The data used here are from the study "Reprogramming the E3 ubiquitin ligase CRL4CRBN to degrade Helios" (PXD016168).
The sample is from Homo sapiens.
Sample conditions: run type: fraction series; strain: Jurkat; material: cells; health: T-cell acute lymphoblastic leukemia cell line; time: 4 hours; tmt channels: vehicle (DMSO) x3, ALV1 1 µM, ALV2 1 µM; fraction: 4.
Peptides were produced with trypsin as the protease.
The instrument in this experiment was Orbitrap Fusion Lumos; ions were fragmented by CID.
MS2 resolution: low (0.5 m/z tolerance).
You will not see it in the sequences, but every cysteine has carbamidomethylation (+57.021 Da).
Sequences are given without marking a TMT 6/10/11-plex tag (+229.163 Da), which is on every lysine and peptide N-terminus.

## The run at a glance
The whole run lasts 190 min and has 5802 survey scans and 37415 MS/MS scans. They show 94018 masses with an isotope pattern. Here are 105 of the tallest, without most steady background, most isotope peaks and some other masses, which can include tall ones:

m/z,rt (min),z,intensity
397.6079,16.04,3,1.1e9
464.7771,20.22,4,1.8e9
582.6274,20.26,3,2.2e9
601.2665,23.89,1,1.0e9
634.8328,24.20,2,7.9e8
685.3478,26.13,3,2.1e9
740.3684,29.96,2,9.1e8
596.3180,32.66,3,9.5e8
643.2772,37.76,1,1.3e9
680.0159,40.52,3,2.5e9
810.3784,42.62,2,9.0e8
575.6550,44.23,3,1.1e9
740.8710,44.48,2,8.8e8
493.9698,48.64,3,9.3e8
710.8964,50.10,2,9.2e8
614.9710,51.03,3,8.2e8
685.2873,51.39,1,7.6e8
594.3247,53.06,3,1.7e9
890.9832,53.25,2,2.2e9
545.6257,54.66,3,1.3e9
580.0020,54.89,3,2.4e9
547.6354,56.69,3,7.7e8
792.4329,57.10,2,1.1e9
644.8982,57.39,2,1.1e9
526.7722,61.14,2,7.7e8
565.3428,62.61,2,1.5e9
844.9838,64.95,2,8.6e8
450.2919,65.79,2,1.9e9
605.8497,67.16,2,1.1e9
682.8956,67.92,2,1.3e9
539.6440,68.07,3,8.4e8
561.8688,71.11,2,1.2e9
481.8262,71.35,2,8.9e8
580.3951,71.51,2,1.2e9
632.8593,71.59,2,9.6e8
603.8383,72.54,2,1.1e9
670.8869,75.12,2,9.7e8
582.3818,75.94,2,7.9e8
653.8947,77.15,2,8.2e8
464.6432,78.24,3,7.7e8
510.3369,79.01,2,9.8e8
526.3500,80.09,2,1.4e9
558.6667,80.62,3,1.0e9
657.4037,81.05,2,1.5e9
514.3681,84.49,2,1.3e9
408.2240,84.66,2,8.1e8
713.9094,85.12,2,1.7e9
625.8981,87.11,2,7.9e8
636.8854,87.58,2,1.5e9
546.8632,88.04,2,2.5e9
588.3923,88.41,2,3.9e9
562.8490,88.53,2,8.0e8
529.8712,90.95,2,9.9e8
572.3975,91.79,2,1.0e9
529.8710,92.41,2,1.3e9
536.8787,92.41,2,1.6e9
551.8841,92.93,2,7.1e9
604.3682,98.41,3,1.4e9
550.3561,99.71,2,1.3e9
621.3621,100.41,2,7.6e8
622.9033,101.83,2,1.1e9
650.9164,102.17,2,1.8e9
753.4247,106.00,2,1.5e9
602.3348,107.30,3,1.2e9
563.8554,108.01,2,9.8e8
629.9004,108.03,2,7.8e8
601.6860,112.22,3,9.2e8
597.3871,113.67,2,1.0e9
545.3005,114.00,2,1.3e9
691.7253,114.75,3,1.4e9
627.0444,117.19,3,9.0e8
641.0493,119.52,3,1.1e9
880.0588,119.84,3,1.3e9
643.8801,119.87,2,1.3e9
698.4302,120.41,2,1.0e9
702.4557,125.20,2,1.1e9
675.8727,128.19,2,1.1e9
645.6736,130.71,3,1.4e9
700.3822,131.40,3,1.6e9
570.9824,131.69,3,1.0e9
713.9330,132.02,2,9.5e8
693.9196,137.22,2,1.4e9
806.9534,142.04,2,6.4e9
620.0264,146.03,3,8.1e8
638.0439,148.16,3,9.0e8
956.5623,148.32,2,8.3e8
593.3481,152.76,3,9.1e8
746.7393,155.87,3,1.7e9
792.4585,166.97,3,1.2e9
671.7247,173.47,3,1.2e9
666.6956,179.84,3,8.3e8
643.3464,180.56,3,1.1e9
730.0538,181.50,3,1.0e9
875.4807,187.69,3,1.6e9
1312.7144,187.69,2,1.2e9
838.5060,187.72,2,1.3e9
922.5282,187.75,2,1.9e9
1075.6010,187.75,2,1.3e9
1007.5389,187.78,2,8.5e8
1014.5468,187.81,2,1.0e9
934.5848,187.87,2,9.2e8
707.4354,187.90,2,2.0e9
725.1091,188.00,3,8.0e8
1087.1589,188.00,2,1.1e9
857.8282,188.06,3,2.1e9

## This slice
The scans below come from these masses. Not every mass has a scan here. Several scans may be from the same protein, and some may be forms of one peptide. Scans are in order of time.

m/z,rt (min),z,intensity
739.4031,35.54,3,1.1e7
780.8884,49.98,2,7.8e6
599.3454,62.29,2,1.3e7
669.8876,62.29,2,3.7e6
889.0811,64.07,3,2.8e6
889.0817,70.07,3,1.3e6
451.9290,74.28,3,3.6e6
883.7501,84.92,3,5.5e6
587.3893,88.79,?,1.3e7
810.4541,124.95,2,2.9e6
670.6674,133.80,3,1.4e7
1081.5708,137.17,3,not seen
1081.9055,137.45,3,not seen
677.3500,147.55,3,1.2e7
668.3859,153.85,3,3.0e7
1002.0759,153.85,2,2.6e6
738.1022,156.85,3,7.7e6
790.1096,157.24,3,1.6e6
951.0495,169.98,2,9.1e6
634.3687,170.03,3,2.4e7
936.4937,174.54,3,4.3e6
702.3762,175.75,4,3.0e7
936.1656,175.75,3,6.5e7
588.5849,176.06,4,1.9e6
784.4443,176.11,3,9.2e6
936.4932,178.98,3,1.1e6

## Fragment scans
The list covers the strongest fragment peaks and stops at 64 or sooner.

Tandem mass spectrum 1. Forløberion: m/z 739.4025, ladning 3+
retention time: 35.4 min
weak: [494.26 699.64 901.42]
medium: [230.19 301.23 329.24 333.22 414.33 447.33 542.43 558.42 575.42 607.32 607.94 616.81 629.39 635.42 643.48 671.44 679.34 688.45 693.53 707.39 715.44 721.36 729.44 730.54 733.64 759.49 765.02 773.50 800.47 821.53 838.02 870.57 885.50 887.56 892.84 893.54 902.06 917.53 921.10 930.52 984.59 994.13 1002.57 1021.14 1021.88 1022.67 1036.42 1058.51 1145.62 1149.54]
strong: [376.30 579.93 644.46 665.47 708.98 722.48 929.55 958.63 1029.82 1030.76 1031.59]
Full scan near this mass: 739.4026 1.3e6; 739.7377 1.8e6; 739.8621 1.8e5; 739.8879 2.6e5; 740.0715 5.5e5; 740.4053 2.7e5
Fragment assignments: 301.23 [b1] | 376.30 [y1] | 414.33 [b2] | 447.33 [y2] | 542.43 [b3] | 575.42 [y3] | 579.93 [y8(2+)] | 607.94 [b8(2+)] | 635.42 [y9-H2O(2+)] | 643.48 [a4] | 644.46 [y9(2+)] | 665.47 [b9(2+)] | 671.44 [b4] | 688.45 [y4] | 708.98 [y10(2+)] | 729.44 [b10(2+)] | 733.64 [precursor-H2O(3+)] | 759.49 [y5] | 773.50 [y11(2+)] | 800.47 [b5] | 821.53 [b12(2+)] | 838.02 [y12(2+)] | 870.57 [y6-NH3] | 885.50 [b13(2+)] | 887.56 [y6] | 902.06 [y13(2+)] | 921.10 [b14(2+)] | 929.55 [b6] | 930.52 [b6 iso1] | 958.63 [y14(2+)] | 984.59 [y7-H2O] | 1002.57 [y7] | 1058.51 [b7]
Suggested sequence: AIQEEEERDQALQAK
ID confidence: 0.99
Also possible: none found
Source protein: Probable splicing factor YJU2B (YJU2B, P13994)

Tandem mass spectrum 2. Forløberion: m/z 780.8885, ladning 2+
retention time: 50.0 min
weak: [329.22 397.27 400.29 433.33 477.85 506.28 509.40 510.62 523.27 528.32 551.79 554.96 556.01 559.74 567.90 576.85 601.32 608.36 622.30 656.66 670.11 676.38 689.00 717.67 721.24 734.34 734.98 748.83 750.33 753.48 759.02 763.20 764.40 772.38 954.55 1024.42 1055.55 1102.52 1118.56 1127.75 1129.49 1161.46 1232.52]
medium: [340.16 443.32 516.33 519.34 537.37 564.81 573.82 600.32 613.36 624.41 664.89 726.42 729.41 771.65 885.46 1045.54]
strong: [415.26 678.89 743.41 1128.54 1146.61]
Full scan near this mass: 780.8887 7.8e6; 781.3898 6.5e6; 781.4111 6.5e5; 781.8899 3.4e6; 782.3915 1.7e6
Fragment assignments: 397.27 [y4-H2O] | 400.29 [b2] | 415.26 [y4] | 509.40 [a3] | 516.33 [y5] | 519.34 [b3-H2O] | 537.37 [b3] | 564.81 [b8-H2O(2+)] | 573.82 [b8(2+)] | 624.41 [b4] | 676.38 [y6] | 678.89 [b10(2+)] | 743.41 [b11(2+) or a5] | 753.48 [b5-H2O] | 885.46 [b6] | 1024.42 [y9] | 1045.54 [b7] | 1118.56 [a8] | 1128.54 [b8-H2O] | 1146.61 [b8] | 1232.52 [y11]
Suggested sequence: VAHSFNCTPIEG
ID confidence: 0.99
Also possible: none found
Source protein: Proliferation-associated protein 2G4 (PA2G4, Q9UQ80)

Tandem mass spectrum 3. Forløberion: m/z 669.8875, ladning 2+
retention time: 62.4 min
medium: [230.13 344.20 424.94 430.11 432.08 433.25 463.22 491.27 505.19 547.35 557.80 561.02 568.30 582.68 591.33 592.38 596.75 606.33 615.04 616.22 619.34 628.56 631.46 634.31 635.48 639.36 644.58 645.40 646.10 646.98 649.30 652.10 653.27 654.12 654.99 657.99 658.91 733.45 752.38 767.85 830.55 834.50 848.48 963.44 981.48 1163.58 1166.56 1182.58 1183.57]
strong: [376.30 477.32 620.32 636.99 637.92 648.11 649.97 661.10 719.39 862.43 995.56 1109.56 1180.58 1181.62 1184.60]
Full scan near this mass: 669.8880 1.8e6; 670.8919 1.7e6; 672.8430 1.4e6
Fragment assignments: 344.20 [b1] | 376.30 [y1] | 424.94 [y5(2+)] | 463.22 [a2] | 477.32 [y2] | 491.27 [b2] | 592.38 [a3] | 606.33 [y3] | 620.32 [b3] | 661.10 [precursor-H2O(2+)] | 719.39 [y4] | 733.45 [b4] | 830.55 [y5-H2O] | 834.50 [a5] | 848.48 [y5] | 862.43 [b5] | 963.44 [b6] | 995.56 [y6]
Suggested sequence: NFELETK
ID confidence: 0.99
Also possible: none found
Source protein: Centrosomal protein of 290 kDa (CEP290, O15078)

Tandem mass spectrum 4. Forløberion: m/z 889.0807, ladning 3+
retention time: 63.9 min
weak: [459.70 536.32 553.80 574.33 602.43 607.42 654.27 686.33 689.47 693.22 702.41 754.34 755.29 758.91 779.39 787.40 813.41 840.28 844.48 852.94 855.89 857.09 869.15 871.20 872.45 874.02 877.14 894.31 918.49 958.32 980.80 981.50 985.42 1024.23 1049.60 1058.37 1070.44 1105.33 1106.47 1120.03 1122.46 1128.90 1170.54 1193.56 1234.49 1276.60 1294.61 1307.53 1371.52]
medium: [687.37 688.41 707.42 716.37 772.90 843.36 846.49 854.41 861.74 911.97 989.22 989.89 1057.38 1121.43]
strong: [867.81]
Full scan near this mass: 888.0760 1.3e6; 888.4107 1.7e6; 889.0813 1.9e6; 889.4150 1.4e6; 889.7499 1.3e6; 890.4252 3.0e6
Fragment assignments: 707.42 [b13-H2O(2+)] | 716.37 [b6 or b13(2+)] | 772.90 [b14(2+)] | 787.40 [b7] | 843.36 [y7] | 844.48 [y7 iso1] | 854.41 [b15(2+)] | 911.97 [b16(2+)] | 918.49 [b8] | 958.32 [y8] | 1049.60 [b9] | 1106.47 [b10] | 1121.43 [y9] | 1122.46 [y9 iso1] | 1193.56 [b11] | 1234.49 [y10] | 1276.60 [b12-H2O] | 1294.61 [b12] | 1371.52 [y11]
Suggested sequence: TATVGGAMMGSTHIYDM[+15.9949]STVM[+15.9949]SR
ID confidence: 0.99
Also possible: none found
Source protein: Splicing factor 3B subunit 2 (SF3B2, Q13435)

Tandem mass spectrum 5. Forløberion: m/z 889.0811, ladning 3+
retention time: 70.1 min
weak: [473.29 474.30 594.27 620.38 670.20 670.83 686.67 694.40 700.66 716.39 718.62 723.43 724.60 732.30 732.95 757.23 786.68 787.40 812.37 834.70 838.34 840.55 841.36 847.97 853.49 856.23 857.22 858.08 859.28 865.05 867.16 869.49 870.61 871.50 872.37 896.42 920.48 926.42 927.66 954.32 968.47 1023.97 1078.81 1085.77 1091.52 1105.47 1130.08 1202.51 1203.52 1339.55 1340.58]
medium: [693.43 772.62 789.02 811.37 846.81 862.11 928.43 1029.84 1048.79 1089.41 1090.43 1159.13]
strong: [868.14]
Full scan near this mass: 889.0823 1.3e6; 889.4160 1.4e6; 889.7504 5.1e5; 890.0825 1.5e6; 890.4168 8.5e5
Fragment assignments: 474.30 [y4-H2O] | 787.40 [b7] | 789.02 [b14(2+)] | 811.37 [y7] | 812.37 [y7 iso1] | 926.42 [y8] | 1089.41 [y9] | 1090.43 [y9 iso1]
Suggested sequence: TATVGGAM[+15.9949]M[+15.9949]GSTHIYDMSTVMSR
ID confidence: 0.90
Also possible: none found
Source protein: Splicing factor 3B subunit 2 (SF3B2, Q13435)

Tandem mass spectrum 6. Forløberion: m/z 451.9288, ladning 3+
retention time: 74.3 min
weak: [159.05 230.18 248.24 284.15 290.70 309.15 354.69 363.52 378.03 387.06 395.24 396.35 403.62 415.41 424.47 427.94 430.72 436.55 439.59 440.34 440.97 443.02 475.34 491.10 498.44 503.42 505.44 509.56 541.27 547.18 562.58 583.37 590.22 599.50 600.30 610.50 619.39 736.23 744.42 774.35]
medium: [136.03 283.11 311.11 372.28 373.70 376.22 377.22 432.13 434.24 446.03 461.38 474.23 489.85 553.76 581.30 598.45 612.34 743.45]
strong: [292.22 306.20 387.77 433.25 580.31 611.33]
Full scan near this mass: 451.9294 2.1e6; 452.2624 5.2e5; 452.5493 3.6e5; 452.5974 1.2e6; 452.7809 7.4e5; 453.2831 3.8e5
Fragment assignments: 136.03 [imm Y] | 290.70 [y3(2+)] | 306.20 [b3(2+)] | 372.28 [y4(2+)] | 376.22 [y1] | 377.22 [b1] | 378.03 [b1 iso1] | 387.77 [b4(2+)] | 433.25 [y2] | 434.24 [y2 iso1] | 461.38 [b5(2+)] | 474.23 [b2] | 475.34 [b2 iso1] | 580.31 [y3] | 581.30 [y3 iso1] | 583.37 [a3] | 611.33 [b3] | 612.34 [b3 iso1] | 743.45 [y4] | 744.42 [y4 iso1] | 774.35 [b4]
Suggested sequence: FPHYFGK
ID confidence: 0.99
Also possible: none found
Source protein: CWF19-like protein 2 (CWF19L2, Q2TBE0)

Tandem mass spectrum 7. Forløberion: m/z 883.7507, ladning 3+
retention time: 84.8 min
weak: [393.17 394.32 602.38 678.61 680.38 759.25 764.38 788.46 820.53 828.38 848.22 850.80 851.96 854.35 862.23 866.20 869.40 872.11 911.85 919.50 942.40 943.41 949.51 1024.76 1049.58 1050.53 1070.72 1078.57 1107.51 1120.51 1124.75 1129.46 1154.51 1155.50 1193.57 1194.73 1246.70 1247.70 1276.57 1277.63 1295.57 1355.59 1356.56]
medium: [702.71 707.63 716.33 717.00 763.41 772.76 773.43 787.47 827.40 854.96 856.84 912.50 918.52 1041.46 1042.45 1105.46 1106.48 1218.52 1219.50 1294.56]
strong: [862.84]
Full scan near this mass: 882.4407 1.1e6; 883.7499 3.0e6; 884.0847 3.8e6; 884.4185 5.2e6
Against scan 4, the neutral mass is about 15.99 Da lighter. The peaks in common include that scan's b7, b8, b9, b10, b11, b12 and b16(2+). Moved by the same mass: that scan's y7 to 827.40, y8 to 942.40, y9 to 1105.46, y10 to 1218.52, y11 to 1355.59.
Fragment assignments: 393.17 [y3] | 602.38 [b4] | 680.38 [y6] | 707.63 [b13-H2O(2+)] | 716.33 [b6 or b13(2+)] | 787.47 [b7] | 788.46 [b7 iso1] | 827.40 [y7] | 828.38 [y7 iso1] | 911.85 [b16(2+)] | 918.52 [b8] | 919.50 [b8 iso1] | 942.40 [y8] | 943.41 [y8 iso1] | 1049.58 [b9] | 1050.53 [b9 iso1] | 1078.57 [a10] | 1105.46 [y9] | 1106.48 [b10] | 1107.51 [b10 iso1] | 1193.57 [b11] | 1194.73 [b21(2+)] | 1218.52 [y10] | 1276.57 [b12-H2O] | 1294.56 [b12] | 1295.57 [b12 iso1] | 1355.59 [y11]
Suggested sequence: TATVGGAMMGSTHIYDM[+15.9949]STVMSR
ID confidence: 0.95
Also possible: none found
Source protein: Splicing factor 3B subunit 2 (SF3B2, Q13435)

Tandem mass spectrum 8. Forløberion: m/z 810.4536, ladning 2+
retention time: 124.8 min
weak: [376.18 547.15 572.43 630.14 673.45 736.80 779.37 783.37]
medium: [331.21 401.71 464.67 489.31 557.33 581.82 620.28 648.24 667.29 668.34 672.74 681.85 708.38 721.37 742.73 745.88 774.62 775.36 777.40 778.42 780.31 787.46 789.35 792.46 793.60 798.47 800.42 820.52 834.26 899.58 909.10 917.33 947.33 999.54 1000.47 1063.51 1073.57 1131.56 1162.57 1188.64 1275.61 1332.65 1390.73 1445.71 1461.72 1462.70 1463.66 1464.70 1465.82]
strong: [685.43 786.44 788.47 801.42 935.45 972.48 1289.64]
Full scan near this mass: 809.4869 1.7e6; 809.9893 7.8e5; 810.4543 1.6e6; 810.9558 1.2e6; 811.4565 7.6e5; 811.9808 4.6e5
Fragment assignments: 331.21 [b1] | 489.31 [b3] | 557.33 [y5] | 620.28 [b4] | 685.43 [y6] | 721.37 [b5] | 783.37 [y7-NH3] | 792.46 [a6] | 800.42 [y7] | 801.42 [precursor-H2O(2+)] | 820.52 [b6] | 899.58 [y8] | 917.33 [b7-H2O] | 935.45 [b7] | 1000.47 [y9] | 1063.51 [b8] | 1131.56 [y10] | 1162.57 [b9] | 1188.64 [y11] | 1275.61 [b10] | 1289.64 [y12] | 1332.65 [b11] | 1445.71 [b12]
Suggested sequence: TTGMTVDQVLGIR
ID confidence: 0.99
Also possible: none found
Source protein: Centrosomal protein of 290 kDa (CEP290, O15078)

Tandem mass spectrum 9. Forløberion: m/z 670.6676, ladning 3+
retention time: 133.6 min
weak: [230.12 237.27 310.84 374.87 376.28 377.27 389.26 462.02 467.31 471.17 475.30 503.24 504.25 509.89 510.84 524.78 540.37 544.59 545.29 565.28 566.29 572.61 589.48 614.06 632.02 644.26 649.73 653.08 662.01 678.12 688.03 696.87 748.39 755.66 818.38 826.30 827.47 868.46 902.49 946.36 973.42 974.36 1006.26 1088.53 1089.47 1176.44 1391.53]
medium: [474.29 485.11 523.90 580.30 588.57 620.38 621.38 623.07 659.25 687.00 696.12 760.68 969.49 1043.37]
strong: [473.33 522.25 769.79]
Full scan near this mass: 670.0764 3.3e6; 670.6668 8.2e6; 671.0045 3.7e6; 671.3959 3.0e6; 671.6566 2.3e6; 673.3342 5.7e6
Fragment assignments: 237.27 [y2(2+)] | 310.84 [y3(2+)] | 376.28 [y1] | 462.02 [y6(2+)] | 473.33 [y2] | 474.29 [y2 iso1] | 503.24 [b2] | 588.57 [b7(2+)] | 620.38 [y3] | 621.38 [y3 iso1] | 623.07 [b8-H2O(2+)] | 632.02 [b8(2+)] | 687.00 [b9-H2O(2+)] | 696.12 [b9(2+)] | 769.79 [b10(2+)] | 826.30 [b4]
Suggested sequence: CLYCFDSSQFPK
ID confidence: 0.99
Also possible: none found
Source protein: CWF19-like protein 2 (CWF19L2, Q2TBE0)

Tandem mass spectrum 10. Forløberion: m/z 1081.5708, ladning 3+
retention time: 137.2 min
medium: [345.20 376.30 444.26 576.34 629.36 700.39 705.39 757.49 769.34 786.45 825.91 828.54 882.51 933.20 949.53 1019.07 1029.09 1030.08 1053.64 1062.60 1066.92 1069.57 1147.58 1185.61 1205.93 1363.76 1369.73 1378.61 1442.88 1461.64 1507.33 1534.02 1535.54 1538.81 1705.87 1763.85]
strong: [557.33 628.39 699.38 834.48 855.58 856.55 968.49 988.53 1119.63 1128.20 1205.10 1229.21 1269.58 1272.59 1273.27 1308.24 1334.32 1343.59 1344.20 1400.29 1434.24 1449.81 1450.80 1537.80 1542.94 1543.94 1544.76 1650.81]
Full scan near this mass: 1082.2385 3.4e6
Fragment assignments: 345.20 [b1] | 376.30 [y1] | 444.26 [b2] | 557.33 [b3] | 576.34 [y3] | 628.39 [b4] | 629.36 [b4 iso1] | 699.38 [b5] | 700.39 [b5 iso1] | 705.39 [y4] | 786.45 [b6] | 825.91 [y11(2+)] | 834.48 [y5] | 882.51 [y12(2+)] | 933.20 [y13(2+)] | 949.53 [y6] | 968.49 [y14(2+)] | 988.53 [b8] | 1019.07 [y15(2+)] | 1053.64 [y16-H2O(2+)] | 1062.60 [y16(2+)] | 1128.20 [y17(2+)] | 1147.58 [b19(2+)] | 1185.61 [y18(2+)] | 1205.10 [b20(2+)] | 1229.21 [y19(2+)] | 1269.58 [b21(2+)] | 1272.59 [y20(2+)] | 1308.24 [y21(2+)] | 1334.32 [b22(2+)] | 1343.59 [y22(2+)] | 1363.76 [y8] | 1369.73 [b23(2+)] | 1378.61 [b12] | 1400.29 [y23(2+)] | 1434.24 [b24(2+)] | 1449.81 [y24(2+)] | 1450.80 [y9] | 1537.80 [y10] | 1538.81 [y10 iso1] | 1650.81 [y11] | 1705.87 [b15] | 1763.85 [y12]
Suggested sequence: DVLAASSDMSTATLLSSGKDEEAEK
ID confidence: 0.99
Also possible: none found
Source protein: HEAT repeat-containing protein 5B (HEATR5B, Q9P2D3)

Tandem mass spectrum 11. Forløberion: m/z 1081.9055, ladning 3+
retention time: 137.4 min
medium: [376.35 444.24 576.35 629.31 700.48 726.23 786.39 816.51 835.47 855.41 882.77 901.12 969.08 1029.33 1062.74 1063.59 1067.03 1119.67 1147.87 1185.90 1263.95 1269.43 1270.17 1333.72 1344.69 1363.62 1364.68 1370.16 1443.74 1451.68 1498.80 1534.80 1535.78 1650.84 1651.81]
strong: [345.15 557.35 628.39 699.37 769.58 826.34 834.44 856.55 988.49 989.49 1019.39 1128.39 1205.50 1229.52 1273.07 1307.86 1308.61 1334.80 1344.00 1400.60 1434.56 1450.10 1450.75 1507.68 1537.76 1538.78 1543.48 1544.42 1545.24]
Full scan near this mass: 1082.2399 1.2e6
Fragment assignments: 345.15 [b1] | 376.35 [y1] | 444.24 [b2] | 557.35 [b3] | 576.35 [y3] | 628.39 [b4] | 629.31 [b4 iso1] | 699.37 [b5] | 700.48 [b5 iso1] | 769.58 [y10(2+)] | 786.39 [b6] | 816.51 [y5-H2O] | 834.44 [y5] | 835.47 [y5 iso1] | 855.41 [b7-H2O] | 882.77 [y12(2+)] | 988.49 [b8] | 989.49 [b8 iso1] | 1019.39 [y15(2+)] | 1062.74 [y16(2+)] | 1128.39 [y17(2+)] | 1147.87 [b19(2+)] | 1185.90 [y18(2+)] | 1205.50 [b20(2+)] | 1229.52 [y19(2+)] | 1273.07 [y20(2+)] | 1308.61 [y21(2+)] | 1344.00 [y22(2+)] | 1363.62 [y8] | 1364.68 [y8 iso1] | 1370.16 [b23(2+)] | 1400.60 [y23(2+)] | 1434.56 [b24(2+)] | 1450.10 [y24(2+)] | 1450.75 [y9] | 1451.68 [y9 iso1] | 1537.76 [y10] | 1538.78 [y10 iso1] | 1650.84 [y11] | 1651.81 [y11 iso1]
Suggested sequence: DVLAASSDMSTATLLSSGKDEEAEK selected as M+1
ID confidence: 0.99
Also possible: none found
Source protein: HEAT repeat-containing protein 5B (HEATR5B, Q9P2D3)

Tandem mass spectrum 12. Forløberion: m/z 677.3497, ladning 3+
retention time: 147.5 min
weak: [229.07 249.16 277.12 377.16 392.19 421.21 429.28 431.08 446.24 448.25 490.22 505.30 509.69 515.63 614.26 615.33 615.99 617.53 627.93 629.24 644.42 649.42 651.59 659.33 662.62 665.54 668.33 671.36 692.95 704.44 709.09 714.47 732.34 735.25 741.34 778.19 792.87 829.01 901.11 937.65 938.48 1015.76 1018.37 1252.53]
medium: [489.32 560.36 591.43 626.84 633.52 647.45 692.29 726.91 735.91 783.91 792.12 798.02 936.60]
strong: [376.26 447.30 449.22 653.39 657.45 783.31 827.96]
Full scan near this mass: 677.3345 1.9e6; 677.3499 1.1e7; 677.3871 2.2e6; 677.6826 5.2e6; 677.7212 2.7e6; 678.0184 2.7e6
Fragment assignments: 376.26 [y1] | 377.16 [y1 iso1] | 429.28 [y2-H2O] | 447.30 [y2] | 448.25 [y2 iso1] | 560.36 [y3] | 591.43 [b8(2+)] | 626.84 [b9(2+)] | 647.45 [y4] | 651.59 [y9(2+)] | 726.91 [b11-H2O(2+)] | 735.91 [b11(2+)] | 783.31 [b12-H2O(2+)] | 792.12 [y12-H2O(2+) or b12(2+)] | 827.96 [b13(2+)]
Suggested sequence: EAAEVCEYAMSLAK
ID confidence: 0.99
Also possible: none found
Source protein: HEAT repeat-containing protein 5B (HEATR5B, Q9P2D3)

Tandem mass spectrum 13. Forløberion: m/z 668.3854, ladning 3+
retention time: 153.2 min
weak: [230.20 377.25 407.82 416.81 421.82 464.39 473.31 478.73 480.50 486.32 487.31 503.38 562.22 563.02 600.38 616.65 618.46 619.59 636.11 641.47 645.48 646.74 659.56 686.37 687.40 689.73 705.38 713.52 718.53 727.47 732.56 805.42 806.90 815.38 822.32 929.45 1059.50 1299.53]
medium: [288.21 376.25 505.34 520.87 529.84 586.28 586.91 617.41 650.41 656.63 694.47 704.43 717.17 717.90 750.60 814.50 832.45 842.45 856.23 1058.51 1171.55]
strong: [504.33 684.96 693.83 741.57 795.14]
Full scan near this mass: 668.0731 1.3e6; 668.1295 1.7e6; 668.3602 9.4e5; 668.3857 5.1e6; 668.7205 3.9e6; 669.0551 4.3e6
Fragment assignments: 376.25 [y1] | 377.25 [y1 iso1] | 416.81 [y5(2+)] | 473.31 [y6(2+)] | 486.32 [y2-H2O] | 487.31 [y2-NH3] | 504.33 [y2] | 505.34 [y2 iso1] | 520.87 [b7-H2O(2+)] | 529.84 [b7(2+)] | 586.28 [b8(2+)] | 617.41 [y3] | 618.46 [y3 iso1] | 641.47 [b9-H2O(2+)] | 650.41 [b9(2+)] | 684.96 [b10-H2O(2+)] | 686.37 [y4-H2O] | 687.40 [y4-NH3] | 704.43 [y4] | 705.38 [y4 iso1] | 713.52 [b4] | 741.57 [b11-H2O(2+)] | 750.60 [b11(2+)] | 805.42 [b12-H2O(2+)] | 832.45 [y5] | 842.45 [b5] | 929.45 [b6] | 1058.51 [b7] | 1059.50 [b7 iso1] | 1171.55 [b8] | 1299.53 [b9]
Suggested sequence: QLELESELQSLQK
ID confidence: 0.99
Also possible: none found
Source protein: Kinesin-like protein KIF15 (KIF15, Q9NS87)

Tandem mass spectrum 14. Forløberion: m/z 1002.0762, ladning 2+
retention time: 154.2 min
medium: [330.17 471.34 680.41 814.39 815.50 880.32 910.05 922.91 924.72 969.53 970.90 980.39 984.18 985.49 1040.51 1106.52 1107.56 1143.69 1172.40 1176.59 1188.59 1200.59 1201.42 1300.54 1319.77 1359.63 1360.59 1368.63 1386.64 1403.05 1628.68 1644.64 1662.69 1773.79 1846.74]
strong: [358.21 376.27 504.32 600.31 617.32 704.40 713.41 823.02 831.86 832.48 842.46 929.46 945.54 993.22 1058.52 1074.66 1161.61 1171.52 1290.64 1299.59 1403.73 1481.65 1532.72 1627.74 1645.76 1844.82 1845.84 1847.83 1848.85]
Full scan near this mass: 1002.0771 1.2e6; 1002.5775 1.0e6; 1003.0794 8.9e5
The same neutral mass as scan 13, at another charge. The peaks in common include scan 13's b7, b8, b9, y1, y2, y3, y4 and y5.
Fragment assignments: 330.17 [a1] | 358.21 [b1] | 376.27 [y1] | 471.34 [b2] | 504.32 [y2] | 600.31 [b3] | 617.32 [y3] | 704.40 [y4] | 713.41 [b4] | 832.48 [y5] | 842.46 [b5] | 929.46 [b6] | 945.54 [y6] | 993.22 [precursor-H2O(2+)] | 1040.51 [b7-H2O] | 1058.52 [b7] | 1074.66 [y7] | 1143.69 [y8-H2O or a8] | 1161.61 [y8] | 1171.52 [b8] | 1172.40 [b8 iso1] | 1290.64 [y9] | 1299.59 [b9] | 1300.54 [b9 iso1] | 1368.63 [b10-H2O] | 1386.64 [b10] | 1403.73 [y10] | 1532.72 [y11] | 1627.74 [b12] | 1628.68 [b12 iso1] | 1645.76 [y12]
Suggested sequence: QLELESELQSLQK
ID confidence: 0.99
Also possible: none found
Source protein: Kinesin-like protein KIF15 (KIF15, Q9NS87)

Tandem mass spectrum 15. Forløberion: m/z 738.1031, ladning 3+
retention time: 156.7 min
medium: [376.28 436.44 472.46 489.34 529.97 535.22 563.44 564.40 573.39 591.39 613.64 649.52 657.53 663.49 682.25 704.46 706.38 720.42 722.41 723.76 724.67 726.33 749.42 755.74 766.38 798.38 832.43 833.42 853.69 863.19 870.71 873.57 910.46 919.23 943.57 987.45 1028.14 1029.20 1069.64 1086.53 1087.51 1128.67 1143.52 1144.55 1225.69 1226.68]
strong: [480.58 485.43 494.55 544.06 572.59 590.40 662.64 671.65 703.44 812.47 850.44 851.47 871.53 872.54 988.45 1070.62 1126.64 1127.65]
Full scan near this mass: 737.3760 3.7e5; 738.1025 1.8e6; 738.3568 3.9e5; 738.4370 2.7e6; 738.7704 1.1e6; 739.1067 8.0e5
Fragment assignments: 376.28 [y1] | 436.44 [y6(2+)] | 489.34 [y2] | 494.55 [b6(2+)] | 544.06 [b7(2+)] | 563.44 [b8-H2O(2+) or b3] | 572.59 [b8(2+)] | 590.40 [y3] | 591.39 [y3 iso1] | 613.64 [y10(2+)] | 671.65 [b10(2+)] | 703.44 [y4] | 704.46 [y4 iso1] | 749.42 [b4] | 832.43 [b5-H2O] | 850.44 [b5] | 871.53 [y6] | 919.23 [b15(2+)] | 987.45 [b6] | 1069.64 [y8] | 1086.53 [b7] | 1126.64 [y9] | 1143.52 [b8] | 1225.69 [y10]
Suggested sequence: GYIWTHVGPTPAITIK
ID confidence: 0.99
Also possible: none found
Source protein: GATA zinc finger domain-containing protein 1 (GATAD1, Q8WUU5)

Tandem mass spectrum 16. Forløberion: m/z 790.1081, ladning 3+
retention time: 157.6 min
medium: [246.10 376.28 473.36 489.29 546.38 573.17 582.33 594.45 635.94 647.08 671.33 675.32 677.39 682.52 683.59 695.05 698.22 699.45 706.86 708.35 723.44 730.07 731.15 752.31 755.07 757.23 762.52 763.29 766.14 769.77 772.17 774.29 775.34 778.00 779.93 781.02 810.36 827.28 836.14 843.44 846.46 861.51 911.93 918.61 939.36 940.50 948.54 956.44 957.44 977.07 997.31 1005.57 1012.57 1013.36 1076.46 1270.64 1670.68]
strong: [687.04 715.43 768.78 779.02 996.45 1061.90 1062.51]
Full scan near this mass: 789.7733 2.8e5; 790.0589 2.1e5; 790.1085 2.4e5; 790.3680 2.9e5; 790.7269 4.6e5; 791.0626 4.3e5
Fragment assignments: 376.28 [y1] | 473.36 [y2-NH3] | 573.17 [y8(2+)] | 706.86 [y11(2+)] | 774.29 [y4] | 843.44 [b6] | 939.36 [b16(2+) or b7-NH3] | 956.44 [b7] | 996.45 [b17(2+)] | 1005.57 [y17(2+)]
Suggested sequence: QISVADLPGLIEGAHM[+15.9949]NK selected as M+1
ID confidence: 0.20
Also possible: QISVADLPGLIEGAHM[+15.9949]N[+0.9840]K, probability 0.10
A deamidated peptide is hard to tell from a heavier isotope of the unmodified one.
Source protein: GTP-binding protein 10 (GTPBP10, A4D1E9), if the peptide is right

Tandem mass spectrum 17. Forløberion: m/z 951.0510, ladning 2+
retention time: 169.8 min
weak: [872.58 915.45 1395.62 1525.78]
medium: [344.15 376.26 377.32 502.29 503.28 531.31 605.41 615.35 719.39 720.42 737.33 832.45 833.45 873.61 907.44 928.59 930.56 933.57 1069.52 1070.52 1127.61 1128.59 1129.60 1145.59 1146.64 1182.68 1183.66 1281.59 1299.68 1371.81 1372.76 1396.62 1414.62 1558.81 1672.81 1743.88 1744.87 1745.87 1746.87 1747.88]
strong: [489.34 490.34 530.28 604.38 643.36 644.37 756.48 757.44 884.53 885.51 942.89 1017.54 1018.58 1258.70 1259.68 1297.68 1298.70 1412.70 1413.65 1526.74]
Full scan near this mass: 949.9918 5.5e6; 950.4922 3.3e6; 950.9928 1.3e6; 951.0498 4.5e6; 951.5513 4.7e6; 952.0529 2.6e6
Fragment assignments: 344.15 [b1] | 376.26 [y1] | 377.32 [y1 iso1] | 489.34 [y2] | 490.34 [y2 iso1] | 502.29 [a2] | 530.28 [b2] | 531.31 [b2 iso1] | 604.38 [y3] | 605.41 [y3 iso1] | 615.35 [a3] | 643.36 [b3] | 719.39 [y4] | 720.42 [y4 iso1] | 756.48 [b4] | 832.45 [y5] | 833.45 [y5 iso1] | 884.53 [b5] | 942.89 [precursor-NH3(2+)] | 1017.54 [y7] | 1069.52 [b7] | 1127.61 [y8-H2O] | 1128.59 [y8-NH3] | 1145.59 [y8] | 1182.68 [b8] | 1258.70 [y9] | 1297.68 [b9] | 1371.81 [y10] | 1395.62 [b10-NH3] | 1412.70 [b10] | 1525.78 [b11]
Suggested sequence: NWLLQGQLDDIK
ID confidence: 0.99
Also possible: none found
Source protein: Kinesin-like protein KIF15 (KIF15, Q9NS87)

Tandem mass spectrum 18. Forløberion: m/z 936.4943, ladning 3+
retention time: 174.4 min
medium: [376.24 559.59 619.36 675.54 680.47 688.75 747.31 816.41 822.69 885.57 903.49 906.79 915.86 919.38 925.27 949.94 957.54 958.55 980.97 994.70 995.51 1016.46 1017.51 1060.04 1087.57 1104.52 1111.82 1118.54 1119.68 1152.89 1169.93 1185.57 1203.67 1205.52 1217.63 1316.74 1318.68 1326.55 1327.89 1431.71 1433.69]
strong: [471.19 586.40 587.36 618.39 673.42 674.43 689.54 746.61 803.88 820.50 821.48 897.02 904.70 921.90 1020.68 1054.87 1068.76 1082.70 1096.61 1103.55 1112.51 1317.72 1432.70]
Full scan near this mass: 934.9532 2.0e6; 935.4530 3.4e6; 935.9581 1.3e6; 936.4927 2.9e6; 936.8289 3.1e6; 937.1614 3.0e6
Fragment assignments: 376.24 [y1] | 471.19 [b3 or y2-H2O] | 586.40 [y3] | 587.36 [y3 iso1] | 618.39 [b4] | 619.36 [b4 iso1] | 673.42 [y4] | 746.61 [y10(2+)] | 816.41 [b6] | 820.50 [y5] | 821.48 [y5 iso1] | 885.57 [b7-H2O] | 903.49 [b7] | 957.54 [y6] | 958.55 [y6 iso1] | 994.70 [b16(2+)] | 1016.46 [b8] | 1103.55 [b9] | 1104.52 [b9 iso1] | 1111.82 [b18(2+)] | 1316.74 [b11] | 1431.71 [b12]
Suggested sequence: GIAFPTSISVNN[+0.9840]CVCHFSPLK
ID confidence: 0.40
Also possible: GIAFPTSISVN[+0.9840]NCVCHFSPLK, probability 0.10
The doubt is over which residue is modified.
Source protein: Proliferation-associated protein 2G4 (PA2G4, Q9UQ80), if the peptide is right

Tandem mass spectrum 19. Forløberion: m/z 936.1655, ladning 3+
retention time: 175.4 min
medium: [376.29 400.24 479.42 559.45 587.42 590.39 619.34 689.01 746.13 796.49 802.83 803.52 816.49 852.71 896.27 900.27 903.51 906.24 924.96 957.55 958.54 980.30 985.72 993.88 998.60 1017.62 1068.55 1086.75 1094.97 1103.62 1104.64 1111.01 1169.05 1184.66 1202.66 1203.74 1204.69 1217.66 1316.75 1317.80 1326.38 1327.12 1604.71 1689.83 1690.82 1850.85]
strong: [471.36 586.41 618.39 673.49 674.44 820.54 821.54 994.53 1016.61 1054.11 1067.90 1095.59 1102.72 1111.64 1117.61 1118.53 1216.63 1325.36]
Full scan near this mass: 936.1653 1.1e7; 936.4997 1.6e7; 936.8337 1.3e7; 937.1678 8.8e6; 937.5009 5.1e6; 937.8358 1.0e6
Fragment assignments: 376.29 [y1] | 400.24 [b2] | 471.36 [b3] | 479.42 [y6(2+)] | 559.45 [y7(2+)] | 586.41 [y3] | 587.42 [y3 iso1] | 590.39 [a4] | 618.39 [b4] | 619.34 [b4 iso1] | 673.49 [y4] | 674.44 [y4 iso1] | 689.01 [y9(2+)] | 746.13 [y10(2+)] | 802.83 [y11(2+)] | 816.49 [b6] | 820.54 [y5] | 821.54 [y5 iso1] | 852.71 [y12(2+)] | 896.27 [y13(2+)] | 903.51 [b7] | 957.55 [y6] | 958.54 [y6 iso1] | 993.88 [b16(2+)] | 998.60 [b8-H2O] | 1016.61 [b8] | 1017.62 [b8 iso1] | 1067.90 [b17(2+)] | 1094.97 [y17(2+)] | 1111.01 [b18(2+)] | 1117.61 [y7] | 1118.53 [y7 iso1] | 1169.05 [y18(2+)] | 1184.66 [b10-H2O] | 1202.66 [b10] | 1203.74 [b10 iso1] | 1216.63 [y8] | 1217.66 [y8 iso1] | 1316.75 [b11] | 1317.80 [b11 iso1] | 1604.71 [y11] | 1689.83 [b14]
Suggested sequence: GIAFPTSISVNNCVCHFSPLK
ID confidence: 0.99
Also possible: none found
Source protein: Proliferation-associated protein 2G4 (PA2G4, Q9UQ80)

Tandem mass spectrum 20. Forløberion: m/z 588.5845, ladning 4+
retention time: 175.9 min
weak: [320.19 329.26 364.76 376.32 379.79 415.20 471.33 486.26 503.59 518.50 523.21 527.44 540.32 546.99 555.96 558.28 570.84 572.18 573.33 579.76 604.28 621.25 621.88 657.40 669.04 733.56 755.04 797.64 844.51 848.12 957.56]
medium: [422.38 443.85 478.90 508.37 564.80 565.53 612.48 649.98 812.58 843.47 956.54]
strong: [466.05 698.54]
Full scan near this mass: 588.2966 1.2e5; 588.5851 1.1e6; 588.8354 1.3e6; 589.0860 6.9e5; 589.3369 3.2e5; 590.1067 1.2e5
Fragment assignments: 376.32 [y1] | 443.85 [y6(2+)] | 466.05 [y11(3+)] | 471.33 [b2] | 478.90 [b7(2+)] | 508.37 [y7(2+)] | 564.80 [y8(2+)] | 604.28 [y3-NH3] | 649.98 [y10(2+)] | 657.40 [b4] | 669.04 [b11(2+)] | 698.54 [y11(2+)] | 797.64 [b14(2+)] | 843.47 [b6] | 844.51 [b6 iso1] | 956.54 [b7] | 957.56 [b7 iso1]
Suggested sequence: QISVADLPGLIEGAHMNK
ID confidence: 0.99
Also possible: none found
Source protein: GTP-binding protein 10 (GTPBP10, A4D1E9)

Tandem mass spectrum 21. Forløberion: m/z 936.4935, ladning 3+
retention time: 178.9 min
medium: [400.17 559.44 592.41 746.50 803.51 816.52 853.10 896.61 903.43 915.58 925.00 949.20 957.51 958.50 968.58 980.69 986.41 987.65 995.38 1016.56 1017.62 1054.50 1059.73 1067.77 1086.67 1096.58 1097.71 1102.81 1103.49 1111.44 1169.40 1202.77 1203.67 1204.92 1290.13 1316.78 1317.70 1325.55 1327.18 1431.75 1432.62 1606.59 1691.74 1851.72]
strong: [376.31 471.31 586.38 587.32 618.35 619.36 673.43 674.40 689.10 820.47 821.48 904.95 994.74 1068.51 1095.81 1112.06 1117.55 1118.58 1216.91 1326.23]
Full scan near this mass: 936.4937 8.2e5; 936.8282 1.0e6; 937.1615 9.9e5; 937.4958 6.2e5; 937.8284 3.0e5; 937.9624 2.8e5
Relative to scan 19, the neutral mass is about 0.98 Da heavier. The peaks in common include that scan's y6, y7, y7(2+), y9(2+), y10(2+), y12(2+), y13(2+) and y18(2+).
Fragment assignments: 376.31 [y1] | 400.17 [b2] | 471.31 [b3] | 559.44 [y7(2+)] | 586.38 [y3] | 587.32 [y3 iso1] | 618.35 [b4] | 673.43 [y4] | 674.40 [y4 iso1] | 689.10 [y9(2+)] | 746.50 [y10(2+)] | 816.52 [b6] | 820.47 [y5] | 821.48 [y5 iso1] | 853.10 [y12(2+)] | 896.61 [y13(2+)] | 903.43 [b7] | 957.51 [y6] | 958.50 [y6 iso1] | 987.65 [y15-H2O(2+)] | 994.74 [b16(2+)] | 1016.56 [b8] | 1017.62 [b8 iso1] | 1068.51 [b17(2+)] | 1095.81 [y17(2+)] | 1103.49 [b9 or b18-NH3(2+)] | 1111.44 [b18(2+)] | 1117.55 [y7] | 1169.40 [y18(2+)] | 1202.77 [b10] | 1204.92 [y19(2+)] | 1216.91 [b20(2+)] | 1316.78 [b11] | 1431.75 [b12] | 1432.62 [b12 iso1]
Suggested sequence: GIAFPTSISVNN[+0.9840]CVCHFSPLK
ID confidence: 0.80
Also possible: GIAFPTSISVN[+0.9840]NCVCHFSPLK, probability 0.15
The doubt is over which residue is modified.
Source protein: Proliferation-associated protein 2G4 (PA2G4, Q9UQ80)

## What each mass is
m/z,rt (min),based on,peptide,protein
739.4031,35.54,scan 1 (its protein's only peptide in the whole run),AIQEEEERDQALQAK,YJU2B (rests on one peptide)
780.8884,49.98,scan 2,VAHSFNCTPIEG,PA2G4
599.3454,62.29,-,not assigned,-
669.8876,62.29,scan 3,NFELETK,CEP290
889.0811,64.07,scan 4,TATVGGAMMGSTHIYDM[+15.9949]STVM[+15.9949]SR,SF3B2
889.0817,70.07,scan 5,TATVGGAM[+15.9949]M[+15.9949]GSTHIYDMSTVMSR,SF3B2
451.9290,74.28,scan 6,FPHYFGK,CWF19L2
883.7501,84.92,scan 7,TATVGGAMMGSTHIYDM[+15.9949]STVMSR,SF3B2
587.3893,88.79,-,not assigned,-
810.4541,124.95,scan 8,TTGMTVDQVLGIR,CEP290
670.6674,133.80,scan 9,CLYCFDSSQFPK,CWF19L2
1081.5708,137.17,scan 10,DVLAASSDMSTATLLSSGKDEEAEK,HEATR5B
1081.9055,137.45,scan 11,DVLAASSDMSTATLLSSGKDEEAEK selected as M+1,HEATR5B
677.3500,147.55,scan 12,EAAEVCEYAMSLAK,HEATR5B
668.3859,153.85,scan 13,QLELESELQSLQK,KIF15
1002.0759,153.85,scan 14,QLELESELQSLQK,KIF15
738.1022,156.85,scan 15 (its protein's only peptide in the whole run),GYIWTHVGPTPAITIK,GATAD1 (rests on one peptide)
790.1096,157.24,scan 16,QISVADLPGLIEGAHM[+15.9949]NK selected as M+1 (only a guess),"GTPBP10, if the peptide is right"
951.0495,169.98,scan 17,NWLLQGQLDDIK,KIF15
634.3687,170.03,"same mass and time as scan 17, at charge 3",NWLLQGQLDDIK,KIF15
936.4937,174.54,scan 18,GIAFPTSISVNN[+0.9840]CVCHFSPLK (only a guess),"PA2G4, if the peptide is right"
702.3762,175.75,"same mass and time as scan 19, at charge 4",GIAFPTSISVNNCVCHFSPLK,PA2G4
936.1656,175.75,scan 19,GIAFPTSISVNNCVCHFSPLK,PA2G4
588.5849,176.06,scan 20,QISVADLPGLIEGAHMNK,GTPBP10
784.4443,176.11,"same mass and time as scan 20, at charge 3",QISVADLPGLIEGAHMNK,GTPBP10
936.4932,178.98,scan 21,GIAFPTSISVNN[+0.9840]CVCHFSPLK (site uncertain),PA2G4

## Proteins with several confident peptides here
- Scans 2, 19 and 21: 2 peptides of Proliferation-associated protein 2G4 (PA2G4, Q9UQ80). These scans cover residues 73-93 and 173-184 of its 394 residues. Scan 18 may belong here too.
- Scans 3 and 8: 2 peptides of Centrosomal protein of 290 kDa (CEP290, O15078). These scans cover residues 1094-1100 and 1966-1978 of its 2479 residues.
- Scans 6 and 9: 2 peptides of CWF19-like protein 2 (CWF19L2, Q2TBE0). These scans cover residues 675-686 and 841-847 of its 894 residues.
- Scans 10, 11 and 12: 2 peptides of HEAT repeat-containing protein 5B (HEATR5B, Q9P2D3). These scans cover residues 1097-1110 and 1194-1218 of its 2071 residues.
- Scans 13, 14 and 17: 2 peptides of Kinesin-like protein KIF15 (KIF15, Q9NS87). These scans cover residues 613-625 and 1215-1226 of its 1388 residues.